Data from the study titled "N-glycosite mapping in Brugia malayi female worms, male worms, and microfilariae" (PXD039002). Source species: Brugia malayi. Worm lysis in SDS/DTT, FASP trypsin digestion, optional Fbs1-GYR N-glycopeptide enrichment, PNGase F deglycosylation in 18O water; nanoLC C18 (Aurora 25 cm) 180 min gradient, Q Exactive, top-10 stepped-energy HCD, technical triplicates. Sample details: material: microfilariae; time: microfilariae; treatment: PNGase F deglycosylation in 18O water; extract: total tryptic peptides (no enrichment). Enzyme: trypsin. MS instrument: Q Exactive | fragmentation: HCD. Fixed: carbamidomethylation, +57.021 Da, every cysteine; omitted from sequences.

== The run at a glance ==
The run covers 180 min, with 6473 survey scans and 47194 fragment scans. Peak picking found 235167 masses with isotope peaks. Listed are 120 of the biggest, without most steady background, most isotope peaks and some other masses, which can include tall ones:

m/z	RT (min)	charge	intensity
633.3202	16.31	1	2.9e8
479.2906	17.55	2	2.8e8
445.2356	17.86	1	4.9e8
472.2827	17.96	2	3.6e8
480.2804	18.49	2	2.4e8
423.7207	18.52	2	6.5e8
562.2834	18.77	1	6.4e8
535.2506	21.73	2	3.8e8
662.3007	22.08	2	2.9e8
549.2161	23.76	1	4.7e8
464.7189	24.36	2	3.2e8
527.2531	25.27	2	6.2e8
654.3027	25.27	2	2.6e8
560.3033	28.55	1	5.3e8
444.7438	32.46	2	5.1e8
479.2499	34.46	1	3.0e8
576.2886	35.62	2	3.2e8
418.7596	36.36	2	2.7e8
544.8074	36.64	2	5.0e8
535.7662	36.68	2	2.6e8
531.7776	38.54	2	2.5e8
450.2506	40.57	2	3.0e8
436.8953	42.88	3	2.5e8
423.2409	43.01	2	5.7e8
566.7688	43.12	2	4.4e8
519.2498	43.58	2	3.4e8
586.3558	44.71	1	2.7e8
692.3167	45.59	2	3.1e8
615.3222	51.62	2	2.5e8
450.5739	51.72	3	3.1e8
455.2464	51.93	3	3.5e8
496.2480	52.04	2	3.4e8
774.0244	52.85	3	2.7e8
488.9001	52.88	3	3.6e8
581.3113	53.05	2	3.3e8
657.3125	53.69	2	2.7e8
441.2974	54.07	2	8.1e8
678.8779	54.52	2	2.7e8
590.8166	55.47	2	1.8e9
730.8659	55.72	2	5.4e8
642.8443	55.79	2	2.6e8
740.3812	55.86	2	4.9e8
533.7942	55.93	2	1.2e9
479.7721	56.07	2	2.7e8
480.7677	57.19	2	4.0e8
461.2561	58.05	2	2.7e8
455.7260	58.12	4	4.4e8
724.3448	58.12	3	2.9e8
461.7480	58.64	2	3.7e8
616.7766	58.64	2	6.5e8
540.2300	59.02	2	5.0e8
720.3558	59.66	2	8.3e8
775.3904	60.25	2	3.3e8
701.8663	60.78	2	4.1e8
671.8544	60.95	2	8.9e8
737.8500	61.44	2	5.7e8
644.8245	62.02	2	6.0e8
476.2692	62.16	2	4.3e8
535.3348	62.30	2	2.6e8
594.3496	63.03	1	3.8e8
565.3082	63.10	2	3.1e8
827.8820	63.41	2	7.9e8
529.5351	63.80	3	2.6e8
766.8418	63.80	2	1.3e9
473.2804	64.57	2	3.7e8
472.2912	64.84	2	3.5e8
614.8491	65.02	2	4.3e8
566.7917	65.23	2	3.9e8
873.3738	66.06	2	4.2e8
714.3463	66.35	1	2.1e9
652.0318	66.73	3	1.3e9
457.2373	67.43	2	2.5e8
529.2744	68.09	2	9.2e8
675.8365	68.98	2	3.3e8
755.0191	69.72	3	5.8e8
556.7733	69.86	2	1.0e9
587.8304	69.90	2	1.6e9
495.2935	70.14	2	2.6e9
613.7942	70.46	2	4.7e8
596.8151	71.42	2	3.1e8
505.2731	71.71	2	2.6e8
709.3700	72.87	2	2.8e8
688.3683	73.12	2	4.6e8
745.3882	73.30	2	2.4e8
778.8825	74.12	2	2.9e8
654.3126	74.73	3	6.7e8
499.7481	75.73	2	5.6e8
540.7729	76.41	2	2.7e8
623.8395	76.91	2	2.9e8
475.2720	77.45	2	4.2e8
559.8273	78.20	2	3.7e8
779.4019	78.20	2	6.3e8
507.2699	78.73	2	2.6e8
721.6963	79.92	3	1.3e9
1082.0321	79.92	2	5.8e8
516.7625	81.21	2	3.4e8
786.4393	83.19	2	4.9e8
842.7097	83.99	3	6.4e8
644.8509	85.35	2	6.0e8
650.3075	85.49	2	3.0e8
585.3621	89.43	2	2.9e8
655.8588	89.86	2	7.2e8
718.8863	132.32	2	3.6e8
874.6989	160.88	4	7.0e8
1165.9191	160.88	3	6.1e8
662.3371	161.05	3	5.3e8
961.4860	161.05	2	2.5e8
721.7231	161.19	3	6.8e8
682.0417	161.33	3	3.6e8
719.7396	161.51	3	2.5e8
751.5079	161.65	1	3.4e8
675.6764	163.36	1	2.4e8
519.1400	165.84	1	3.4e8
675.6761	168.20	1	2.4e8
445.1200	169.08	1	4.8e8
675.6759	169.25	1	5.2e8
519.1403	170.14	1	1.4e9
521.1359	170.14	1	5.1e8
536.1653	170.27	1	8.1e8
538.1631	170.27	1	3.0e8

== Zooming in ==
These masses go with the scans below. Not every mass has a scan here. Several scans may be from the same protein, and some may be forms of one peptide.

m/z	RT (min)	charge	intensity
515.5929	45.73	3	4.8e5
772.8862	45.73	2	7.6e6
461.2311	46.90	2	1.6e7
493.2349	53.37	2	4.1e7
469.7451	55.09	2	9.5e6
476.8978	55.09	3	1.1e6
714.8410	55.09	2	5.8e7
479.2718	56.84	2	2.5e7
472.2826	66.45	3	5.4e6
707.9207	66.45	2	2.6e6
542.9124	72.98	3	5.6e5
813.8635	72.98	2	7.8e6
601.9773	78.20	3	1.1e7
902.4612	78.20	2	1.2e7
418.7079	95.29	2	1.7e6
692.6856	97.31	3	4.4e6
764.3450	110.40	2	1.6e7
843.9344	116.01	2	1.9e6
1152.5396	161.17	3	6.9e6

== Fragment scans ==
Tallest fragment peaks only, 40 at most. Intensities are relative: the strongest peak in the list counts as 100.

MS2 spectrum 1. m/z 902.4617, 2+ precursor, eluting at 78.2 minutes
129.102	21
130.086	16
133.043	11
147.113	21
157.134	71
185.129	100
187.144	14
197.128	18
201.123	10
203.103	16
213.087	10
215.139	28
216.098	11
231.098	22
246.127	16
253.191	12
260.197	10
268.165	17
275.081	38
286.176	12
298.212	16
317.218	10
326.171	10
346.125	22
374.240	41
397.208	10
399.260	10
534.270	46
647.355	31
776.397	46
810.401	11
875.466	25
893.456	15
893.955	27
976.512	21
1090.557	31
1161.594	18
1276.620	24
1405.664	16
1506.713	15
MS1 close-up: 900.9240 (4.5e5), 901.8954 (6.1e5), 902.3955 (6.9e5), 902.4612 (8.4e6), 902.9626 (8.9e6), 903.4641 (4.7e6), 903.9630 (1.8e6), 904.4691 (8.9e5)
What each peak is: y1-H2O 129.102, y1-NH3 130.086, imm. C(cam) 133.043, y1 147.113, a2 157.134, b2 185.129, int LT-CO 187.144, int LT-H2O 197.128, int TV 201.123, int TE-CO 203.103, int TE-H2O 213.087, int LT 215.139, int NT 216.098, int TE 231.098, y2 260.197, int ALT-H2O 268.165, int CGG 275.081, int ALT 286.176, b3 298.212, y3 317.218, int TED 346.125, y4 374.240, b4 399.260, y5 534.270, y6 647.355, y7 776.397, y15++ 810.401, y8 875.466, prec-H2O++ 893.456, prec-NH3++ 893.955, y9 976.512, y10 1090.557, y11 1161.594, y12 1276.620, y13 1405.664, y14 1506.713
Assignment: IALTEDANTVELCGGLK (near certain)
Protein: Glycerol-3-phosphate dehydrogenase [NAD(+)] (Bm13970, A0A1I9G4K6)

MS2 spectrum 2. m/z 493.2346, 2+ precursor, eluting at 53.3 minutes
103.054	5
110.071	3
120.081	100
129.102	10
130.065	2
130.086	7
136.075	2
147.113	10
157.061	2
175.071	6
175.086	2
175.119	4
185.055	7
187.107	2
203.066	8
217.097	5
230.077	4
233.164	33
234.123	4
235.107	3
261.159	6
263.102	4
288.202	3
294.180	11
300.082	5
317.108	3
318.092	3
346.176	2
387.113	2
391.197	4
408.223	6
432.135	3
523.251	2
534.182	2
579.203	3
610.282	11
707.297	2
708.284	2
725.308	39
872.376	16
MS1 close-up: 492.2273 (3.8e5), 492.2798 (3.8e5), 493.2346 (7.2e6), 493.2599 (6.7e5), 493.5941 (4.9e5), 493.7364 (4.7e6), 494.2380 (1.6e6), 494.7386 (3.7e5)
What each peak is: imm. F 120.081, y1-H2O 129.102, y1-NH3 130.086, y1 147.113, int DS-CO 175.071, int DS-H2O 185.055, int DS 203.066, int DN 230.077, a2 233.164, int FD-CO 235.107, b2 261.159, int FD 263.102, y2 294.180, int DSD-H2O 300.082, int SDN 317.108, int DSD 318.092, y3-NH3 391.197, y3 408.223, int DSDN 432.135, y4 523.251, y5 610.282, y6-H2O 707.297, y6-NH3 708.284, y6 725.308, y7 872.376
Assignment: LFDSDNFK (near certain)
Protein: Glycerol-3-phosphate dehydrogenase [NAD(+)] (Bm13970, A0A1I9G4K6)

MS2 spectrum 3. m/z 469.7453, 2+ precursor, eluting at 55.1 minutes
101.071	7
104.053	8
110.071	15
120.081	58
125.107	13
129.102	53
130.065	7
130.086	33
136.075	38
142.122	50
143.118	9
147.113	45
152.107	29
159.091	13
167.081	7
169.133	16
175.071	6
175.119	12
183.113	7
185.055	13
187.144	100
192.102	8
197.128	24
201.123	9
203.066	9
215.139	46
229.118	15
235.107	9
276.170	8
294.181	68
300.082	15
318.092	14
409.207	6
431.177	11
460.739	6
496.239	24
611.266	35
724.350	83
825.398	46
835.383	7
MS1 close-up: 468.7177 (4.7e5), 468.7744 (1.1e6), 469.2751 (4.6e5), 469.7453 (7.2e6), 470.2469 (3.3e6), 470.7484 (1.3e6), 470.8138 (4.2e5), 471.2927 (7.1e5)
What each peak is: imm. F 120.081, y1-H2O 129.102, y1-NH3 130.086, y1 147.113, int DS-CO 175.071, int DS-H2O 185.055, a2 187.144, b2-H2O 197.128, int LD-CO 201.123, int DS 203.066, b2 215.139, int LD 229.118, y2-H2O 276.170, y2 294.181, int DSD-H2O 300.082, int DSD 318.092, y3 409.207, int LDSD 431.177, prec-H2O++ 460.739, y4 496.239, y5 611.266, y6 724.350, y7 825.398
Assignment: LTLDSDFK (near certain)
Protein: Acyl carrier protein (Bm14732, A0A0K0J1K2)

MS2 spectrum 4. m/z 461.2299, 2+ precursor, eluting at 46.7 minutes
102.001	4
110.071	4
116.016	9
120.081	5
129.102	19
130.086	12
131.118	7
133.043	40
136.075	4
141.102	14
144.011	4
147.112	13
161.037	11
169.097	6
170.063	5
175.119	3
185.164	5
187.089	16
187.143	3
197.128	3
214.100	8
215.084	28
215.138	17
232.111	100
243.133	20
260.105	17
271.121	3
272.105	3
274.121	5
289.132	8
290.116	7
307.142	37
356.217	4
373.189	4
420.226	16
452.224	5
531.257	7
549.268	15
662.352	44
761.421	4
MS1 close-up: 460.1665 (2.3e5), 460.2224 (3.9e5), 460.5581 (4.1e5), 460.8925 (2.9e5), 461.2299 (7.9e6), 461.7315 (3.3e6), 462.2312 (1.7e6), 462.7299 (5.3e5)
What each peak is: y1-H2O 129.102, y1-NH3 130.086, a1 133.043, y1 147.112, int IE-CO 215.138, a2 232.111, int IE 243.133, b2 260.105, int LC 274.121, y2-H2O 289.132, y2-NH3 290.116, y2 307.142, int IEL 356.217, b3 373.189, y3 420.226, prec-H2O++ 452.224, y4-H2O 531.257, y4 549.268, y5 662.352, y6 761.421
Assignment: CVIELCK (near certain)
Protein: Enoyl-[acyl-carrier-protein] reductase, mitochondrial (bma-mecr-1, A0A0I9R2T9)

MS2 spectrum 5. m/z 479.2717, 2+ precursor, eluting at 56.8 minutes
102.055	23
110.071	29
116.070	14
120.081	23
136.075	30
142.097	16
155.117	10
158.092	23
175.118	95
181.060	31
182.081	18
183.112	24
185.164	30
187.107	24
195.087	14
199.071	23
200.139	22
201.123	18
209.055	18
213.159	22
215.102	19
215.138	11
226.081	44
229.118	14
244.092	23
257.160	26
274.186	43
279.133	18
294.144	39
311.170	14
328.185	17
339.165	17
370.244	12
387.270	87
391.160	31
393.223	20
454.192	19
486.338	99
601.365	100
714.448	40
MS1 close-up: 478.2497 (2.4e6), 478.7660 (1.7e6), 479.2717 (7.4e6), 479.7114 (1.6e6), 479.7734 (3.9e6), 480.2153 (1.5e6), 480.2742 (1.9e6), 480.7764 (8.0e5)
What each peak is: a1 102.055, y1-NH3 158.092, y1 175.118, int VL-CO 185.164, int DV-CO 187.107, int LD-CO 201.123, int VL 213.159, int DV 215.102, b2-H2O 226.081, int LD 229.118, b2 244.092, y2-NH3 257.160, y2 274.186, int LDV 328.185, b3-H2O 339.165, y3-NH3 370.244, y3 387.270, b4-H2O 454.192, y4 486.338, y5 601.365, y6 714.448
Assignment: ENLDVLVR (near certain)
Protein: Enoyl-[acyl-carrier-protein] reductase, mitochondrial (bma-mecr-1, A0A0I9R2T9)

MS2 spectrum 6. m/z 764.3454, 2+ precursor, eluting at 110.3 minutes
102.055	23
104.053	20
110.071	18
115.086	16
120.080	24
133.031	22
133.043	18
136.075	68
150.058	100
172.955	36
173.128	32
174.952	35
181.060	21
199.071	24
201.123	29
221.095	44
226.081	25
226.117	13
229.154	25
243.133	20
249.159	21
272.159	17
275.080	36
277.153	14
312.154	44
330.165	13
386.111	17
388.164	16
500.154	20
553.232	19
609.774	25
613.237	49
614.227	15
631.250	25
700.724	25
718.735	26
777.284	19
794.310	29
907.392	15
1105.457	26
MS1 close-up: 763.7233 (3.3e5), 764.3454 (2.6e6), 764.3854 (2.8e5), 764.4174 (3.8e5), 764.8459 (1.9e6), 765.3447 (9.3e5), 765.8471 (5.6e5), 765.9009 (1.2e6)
What each peak is: a1 102.055, imm. M 104.053, imm. C(cam) 133.043, imm. Y 136.075, y1 150.058, int SL-CO 173.128, int SL 201.123, y2 221.095, b2-H2O 226.081, int LE 243.133, int LY-CO 249.159, int SLA 272.159, int NC 275.080, int LY 277.153, int LES-H2O 312.154, int LES 330.165, b3-H2O 386.111, int CNL 388.164, b4-H2O 500.154, b5-H2O 613.237, b5-NH3 614.227, b5 631.250, b6-NH3 777.284, b6 794.310, b7 907.392, b9-H2O 1105.457
Assignment: ENCNLYLESLAAM (very likely)
Protein: Papain family cysteine protease containing protein (Bm99, A0A4E9FL21)

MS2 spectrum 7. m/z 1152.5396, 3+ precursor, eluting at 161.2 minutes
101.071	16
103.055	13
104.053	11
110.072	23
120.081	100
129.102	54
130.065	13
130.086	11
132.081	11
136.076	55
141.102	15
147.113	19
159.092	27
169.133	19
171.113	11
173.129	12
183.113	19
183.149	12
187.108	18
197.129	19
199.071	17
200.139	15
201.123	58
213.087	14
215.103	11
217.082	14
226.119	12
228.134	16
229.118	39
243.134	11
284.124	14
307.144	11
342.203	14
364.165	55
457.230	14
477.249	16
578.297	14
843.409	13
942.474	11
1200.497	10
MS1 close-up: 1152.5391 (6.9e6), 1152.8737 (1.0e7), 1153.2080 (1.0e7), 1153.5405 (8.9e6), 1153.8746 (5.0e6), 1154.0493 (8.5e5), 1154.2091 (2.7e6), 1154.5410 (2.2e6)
What each peak is: imm. M 104.053, imm. F 120.081, y1-H2O 129.102, y1-NH3 130.086, y1 147.113, int AV 171.113, int DV-CO 187.108, int DT-H2O 199.071, int NL-CO 200.139, a2 201.123, int DV 215.103, int DT 217.082, int NL 228.134, b2 229.118, y2 307.144, b3 342.203, y3 364.165, b4 457.230, y4 477.249, y5 578.297, b8 843.409, b9 942.474, y10 1200.497
Assignment: DLLDVDTAVLMGANLATEVANEDFCEATIGCK (very likely)
Protein: Glycerol-3-phosphate dehydrogenase [NAD(+)] (Bm13970, A0A1I9G4K6)

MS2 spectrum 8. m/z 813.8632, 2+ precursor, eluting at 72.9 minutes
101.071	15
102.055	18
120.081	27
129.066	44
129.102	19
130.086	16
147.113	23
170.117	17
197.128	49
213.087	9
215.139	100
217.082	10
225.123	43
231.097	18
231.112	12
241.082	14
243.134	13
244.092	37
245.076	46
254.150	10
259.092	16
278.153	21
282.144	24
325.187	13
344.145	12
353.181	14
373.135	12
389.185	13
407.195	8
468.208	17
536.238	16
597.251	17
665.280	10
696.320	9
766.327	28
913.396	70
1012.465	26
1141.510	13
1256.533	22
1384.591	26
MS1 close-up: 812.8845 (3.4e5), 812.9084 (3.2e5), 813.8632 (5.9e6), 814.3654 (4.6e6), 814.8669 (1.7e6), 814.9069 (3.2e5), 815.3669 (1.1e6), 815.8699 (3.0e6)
What each peak is: int GA-CO 101.071, a1 102.055, imm. F 120.081, int GA 129.066, y1-H2O 129.102, y1-NH3 130.086, y1 147.113, int TE-H2O 213.087, a2 215.139, int DE-CO 217.082, b2-H2O 225.123, int TE 231.097, int EE-H2O 241.082, b2 243.134, int GAD 244.092, int DE 245.076, int EE 259.092, y2 278.153, b3-H2O 282.144, int DEV 344.145, b4-H2O 353.181, int GADE 373.135, y3-H2O 389.185, y3 407.195, b5-H2O 468.208, y4 536.238, b6-H2O 597.251, y5 665.280, b7-H2O 696.320, y6 766.327, y7 913.396, y8 1012.465, y9 1141.510, y10 1256.533, y12 1384.591
Assignment: EIGADEVFTEEEMK (near certain)
Protein: Enoyl-[acyl-carrier-protein] reductase, mitochondrial (bma-mecr-1, A0A0I9R2T9)

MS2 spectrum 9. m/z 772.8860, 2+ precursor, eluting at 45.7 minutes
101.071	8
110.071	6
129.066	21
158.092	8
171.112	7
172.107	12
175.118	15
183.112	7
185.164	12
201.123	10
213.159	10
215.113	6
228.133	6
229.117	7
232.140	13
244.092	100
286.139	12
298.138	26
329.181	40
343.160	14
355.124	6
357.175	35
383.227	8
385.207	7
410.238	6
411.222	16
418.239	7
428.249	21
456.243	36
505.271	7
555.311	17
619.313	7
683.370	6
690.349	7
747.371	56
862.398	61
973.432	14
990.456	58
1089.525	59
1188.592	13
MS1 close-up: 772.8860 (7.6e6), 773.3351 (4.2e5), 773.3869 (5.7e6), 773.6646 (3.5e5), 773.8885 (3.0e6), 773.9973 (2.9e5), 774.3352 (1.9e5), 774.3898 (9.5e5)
What each peak is: a2 101.071, b2 129.066, y1-NH3 158.092, y1 175.118, int LV-CO 185.164, int DL-CO 201.123, int LV 213.159, y2-NH3 215.113, int VQ 228.133, int DL 229.117, y2 232.140, b3 244.092, int GDL 286.139, a4 329.181, int VQN[Deamidated] 343.160, b4 357.175, int GDLV 385.207, y4 418.239, a5 428.249, b5 456.243, y5 505.271, b6 555.311, y6 619.313, b7 683.370, y7 690.349, y8 747.371, y9 862.398, y10-NH3 973.432, y10 990.456, y11 1089.525, y12 1188.592
Assignment: AGDLVVQN[Deamidated]GANSSVGR (near certain)
Protein: Enoyl-[acyl-carrier-protein] reductase, mitochondrial (bma-mecr-1, A0A0I9R2T9)

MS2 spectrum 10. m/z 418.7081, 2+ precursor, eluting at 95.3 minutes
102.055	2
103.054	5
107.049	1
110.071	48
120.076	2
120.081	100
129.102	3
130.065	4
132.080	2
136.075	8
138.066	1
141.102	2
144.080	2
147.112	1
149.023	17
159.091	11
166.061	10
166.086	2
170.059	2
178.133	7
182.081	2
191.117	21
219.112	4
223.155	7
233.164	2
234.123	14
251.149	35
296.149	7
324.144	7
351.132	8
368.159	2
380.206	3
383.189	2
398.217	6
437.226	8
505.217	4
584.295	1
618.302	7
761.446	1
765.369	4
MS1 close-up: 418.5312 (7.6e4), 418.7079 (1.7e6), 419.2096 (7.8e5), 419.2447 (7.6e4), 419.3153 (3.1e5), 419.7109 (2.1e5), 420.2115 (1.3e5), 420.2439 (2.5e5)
What each peak is: nothing assigned
Assignment: no reliable match

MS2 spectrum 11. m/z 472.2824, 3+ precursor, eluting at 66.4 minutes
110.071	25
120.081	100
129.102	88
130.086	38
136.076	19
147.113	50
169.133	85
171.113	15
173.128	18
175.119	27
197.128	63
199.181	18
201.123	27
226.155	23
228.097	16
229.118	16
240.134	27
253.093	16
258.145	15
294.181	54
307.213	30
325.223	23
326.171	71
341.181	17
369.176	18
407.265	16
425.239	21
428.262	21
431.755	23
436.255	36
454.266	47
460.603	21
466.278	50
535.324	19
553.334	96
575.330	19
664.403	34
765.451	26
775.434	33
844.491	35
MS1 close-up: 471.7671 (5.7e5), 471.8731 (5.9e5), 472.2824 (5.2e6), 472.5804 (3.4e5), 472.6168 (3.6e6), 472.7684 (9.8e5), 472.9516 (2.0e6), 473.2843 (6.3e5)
What each peak is: imm. F 120.081, y1-H2O 129.102, y1-NH3 130.086, y1 147.113, int PV-CO 169.133, int SL-CO 173.128, int PV 197.128, int SL 201.123, b2 226.155, int VE 229.118, int GSL-H2O 240.134, int GSL 258.145, y2 294.181, b3-H2O 307.213, b3 325.223, int PVE 326.171, y3 407.265, int PVEV 425.239, y8++ 431.755, b4-H2O 436.255, b4 454.266, prec-H2O+++ 466.278, b5-H2O 535.324, b5 553.334, y6 664.403, y7 765.451, y8-H2O 844.491
Assignment: KPVEVPTGSLIFK (near certain)
Protein: Enoyl-[acyl-carrier-protein] reductase, mitochondrial (bma-mecr-1, A0A0I9R2T9)

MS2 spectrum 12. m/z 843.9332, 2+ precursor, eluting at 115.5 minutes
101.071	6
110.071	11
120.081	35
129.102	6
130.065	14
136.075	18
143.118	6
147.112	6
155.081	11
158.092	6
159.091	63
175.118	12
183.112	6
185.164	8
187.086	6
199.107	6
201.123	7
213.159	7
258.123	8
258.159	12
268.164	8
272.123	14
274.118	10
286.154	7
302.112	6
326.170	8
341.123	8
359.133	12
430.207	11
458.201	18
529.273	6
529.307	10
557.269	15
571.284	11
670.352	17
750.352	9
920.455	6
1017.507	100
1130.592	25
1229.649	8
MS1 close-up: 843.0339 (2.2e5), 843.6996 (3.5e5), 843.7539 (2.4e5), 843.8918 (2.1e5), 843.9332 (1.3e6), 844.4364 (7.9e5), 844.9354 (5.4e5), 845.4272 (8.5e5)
What each peak is: a2 129.102, int PG 155.081, y1-NH3 158.092, imm. W 159.091, y1 175.118, int IS-H2O 183.112, int VL-CO 185.164, int IS 201.123, int VL 213.159, int WV-CO 258.159, int LPG 268.164, b3 272.123, int SW 274.118, int WV 286.154, int DW 302.112, int GDW 359.133, a4 430.207, b4 458.201, a5 529.273, b5 557.269, b6 670.352, y7 750.352, y9 920.455, y10 1017.507, y11 1130.592, y12 1229.649
Assignment: VGDWVLPGISSAGSWR (very likely)
Protein: Enoyl-[acyl-carrier-protein] reductase, mitochondrial (bma-mecr-1, A0A0I9R2T9)

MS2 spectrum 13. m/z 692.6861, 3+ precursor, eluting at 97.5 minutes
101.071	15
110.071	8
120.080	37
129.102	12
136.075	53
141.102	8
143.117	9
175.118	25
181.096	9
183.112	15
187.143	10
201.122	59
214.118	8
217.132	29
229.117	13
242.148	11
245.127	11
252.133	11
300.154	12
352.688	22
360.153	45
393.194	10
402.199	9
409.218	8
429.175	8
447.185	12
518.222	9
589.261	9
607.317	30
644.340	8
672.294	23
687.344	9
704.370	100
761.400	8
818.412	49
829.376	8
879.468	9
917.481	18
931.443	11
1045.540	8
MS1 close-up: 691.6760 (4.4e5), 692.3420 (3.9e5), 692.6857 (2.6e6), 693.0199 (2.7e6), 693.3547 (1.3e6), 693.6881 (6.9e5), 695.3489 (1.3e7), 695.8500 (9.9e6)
What each peak is: imm. Q 101.071, imm. F 120.080, imm. Y 136.075, y1 175.118, a2 201.122, int VN 214.118, int PF-CO 217.132, b2 229.117, int LQ 242.148, int PF 245.127, y6++ 352.688, int PFD 360.153, y3 409.218, int PFDS 447.185, int PFDSA 518.222, int PFDSAA 589.261, y5 607.317, y6-NH3 687.344, y6 704.370, y7 818.412, y8 917.481, y9 1045.540
Assignment: DLPFDSAATLQVNPPTAYR (very likely)
Protein: Enoyl-[acyl-carrier-protein] reductase, mitochondrial (bma-mecr-1, A0A0I9R2T9)

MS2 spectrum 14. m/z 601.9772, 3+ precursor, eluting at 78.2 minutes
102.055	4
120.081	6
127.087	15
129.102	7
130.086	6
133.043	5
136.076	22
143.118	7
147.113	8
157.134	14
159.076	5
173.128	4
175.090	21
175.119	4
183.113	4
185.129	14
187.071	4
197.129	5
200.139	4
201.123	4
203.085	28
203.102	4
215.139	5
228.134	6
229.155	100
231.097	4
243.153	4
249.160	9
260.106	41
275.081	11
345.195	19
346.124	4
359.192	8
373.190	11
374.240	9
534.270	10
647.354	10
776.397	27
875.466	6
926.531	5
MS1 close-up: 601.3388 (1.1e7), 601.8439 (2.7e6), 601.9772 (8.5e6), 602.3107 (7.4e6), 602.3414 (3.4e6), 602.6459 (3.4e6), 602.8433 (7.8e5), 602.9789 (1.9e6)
The same neutral mass as scan 1, in a different charge state and at about the same time. Recurring here: that scan's b2, y1, y4, y5, y6, y7 and y8.
What each peak is: imm. E 102.055, y1-H2O 129.102, y1-NH3 130.086, imm. C(cam) 133.043, y1 147.113, a2 157.134, b2 185.129, int GGL 228.134, int CGG 275.081, int TED 346.124, y4 374.240, y5 534.270, y6 647.354, y7 776.397, y8 875.466
Assignment: IALTEDANTVELCGGLK (very likely)
Protein: Glycerol-3-phosphate dehydrogenase [NAD(+)] (Bm13970, A0A1I9G4K6)

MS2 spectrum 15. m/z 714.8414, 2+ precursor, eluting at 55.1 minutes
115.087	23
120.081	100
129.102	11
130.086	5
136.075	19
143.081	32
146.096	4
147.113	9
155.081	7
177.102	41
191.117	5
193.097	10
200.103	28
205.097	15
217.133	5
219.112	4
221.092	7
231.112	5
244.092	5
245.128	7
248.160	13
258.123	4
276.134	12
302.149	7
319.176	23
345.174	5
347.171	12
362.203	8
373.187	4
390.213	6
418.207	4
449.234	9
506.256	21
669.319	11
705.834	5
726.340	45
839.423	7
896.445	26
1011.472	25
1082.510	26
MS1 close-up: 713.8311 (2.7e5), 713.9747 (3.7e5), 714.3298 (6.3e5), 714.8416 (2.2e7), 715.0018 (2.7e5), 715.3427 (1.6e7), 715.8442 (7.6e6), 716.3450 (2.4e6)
What each peak is: a2 115.087, imm. F 120.081, y1-H2O 129.102, y1-NH3 130.086, imm. Y 136.075, b2 143.081, y1 147.113, int GF-CO 177.102, int FA-CO 191.117, int GY-CO 193.097, b3 200.103, int GF 205.097, int FA 219.112, int GY 221.092, int ADG 244.092, y2 248.160, int AGF 276.134, a4 319.176, y3-NH3 345.174, b4 347.171, y3 362.203, a5 390.213, b5 418.207, y4 449.234, y5 506.256, y6 669.319, prec-H2O++ 705.834, y7 726.340, y8 839.423, y9 896.445, y10 1011.472, y11 1082.510
Assignment: AAGFADGLGYGSNTK (near certain)
Protein: Glycerol-3-phosphate dehydrogenase [NAD(+)] (Bm13970, A0A1I9G4K6)

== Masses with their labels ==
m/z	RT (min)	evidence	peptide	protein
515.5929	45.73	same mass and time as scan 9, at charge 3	AGDLVVQN[Deamidated]GANSSVGR	bma-mecr-1
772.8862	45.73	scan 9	AGDLVVQN[Deamidated]GANSSVGR	bma-mecr-1
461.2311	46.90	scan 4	CVIELCK	bma-mecr-1
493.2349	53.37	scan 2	LFDSDNFK	Glycerol-3-phosphate dehydrogenase [NAD(+)] (A0A1I9G4K6)
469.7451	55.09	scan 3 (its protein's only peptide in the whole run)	LTLDSDFK	Acyl carrier protein (A0A0K0J1K2) (rests on one peptide)
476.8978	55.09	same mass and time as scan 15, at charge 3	AAGFADGLGYGSNTK	Glycerol-3-phosphate dehydrogenase [NAD(+)] (A0A1I9G4K6)
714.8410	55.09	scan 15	AAGFADGLGYGSNTK	Glycerol-3-phosphate dehydrogenase [NAD(+)] (A0A1I9G4K6)
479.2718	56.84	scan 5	ENLDVLVR	bma-mecr-1
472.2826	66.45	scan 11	KPVEVPTGSLIFK	bma-mecr-1
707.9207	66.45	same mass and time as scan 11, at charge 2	KPVEVPTGSLIFK	bma-mecr-1
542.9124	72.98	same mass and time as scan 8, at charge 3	EIGADEVFTEEEMK	bma-mecr-1
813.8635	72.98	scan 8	EIGADEVFTEEEMK	bma-mecr-1
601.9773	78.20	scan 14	IALTEDANTVELCGGLK	Glycerol-3-phosphate dehydrogenase [NAD(+)] (A0A1I9G4K6)
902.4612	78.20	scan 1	IALTEDANTVELCGGLK	Glycerol-3-phosphate dehydrogenase [NAD(+)] (A0A1I9G4K6)
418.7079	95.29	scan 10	not assigned	-
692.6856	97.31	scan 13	DLPFDSAATLQVNPPTAYR	bma-mecr-1
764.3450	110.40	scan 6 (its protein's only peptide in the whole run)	ENCNLYLESLAAM	Bm99 (rests on one peptide)
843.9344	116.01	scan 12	VGDWVLPGISSAGSWR	bma-mecr-1
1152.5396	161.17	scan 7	DLLDVDTAVLMGANLATEVANEDFCEATIGCK	Glycerol-3-phosphate dehydrogenase [NAD(+)] (A0A1I9G4K6)

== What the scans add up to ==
- Scans 1, 2, 7, 14 and 15: 4 peptides of Glycerol-3-phosphate dehydrogenase [NAD(+)] (Bm13970, A0A1I9G4K6). These scans cover residues 162-193, 205-229 and 235-249 of its 367 residues.
- Scans 4, 5, 8, 9, 11, 12 and 13: 7 peptides of Enoyl-[acyl-carrier-protein] reductase, mitochondrial (bma-mecr-1, A0A0I9R2T9). These scans cover residues 105-120, 136-154, 164-186, 200-207, 211-224 and 268-280 of its 351 residues.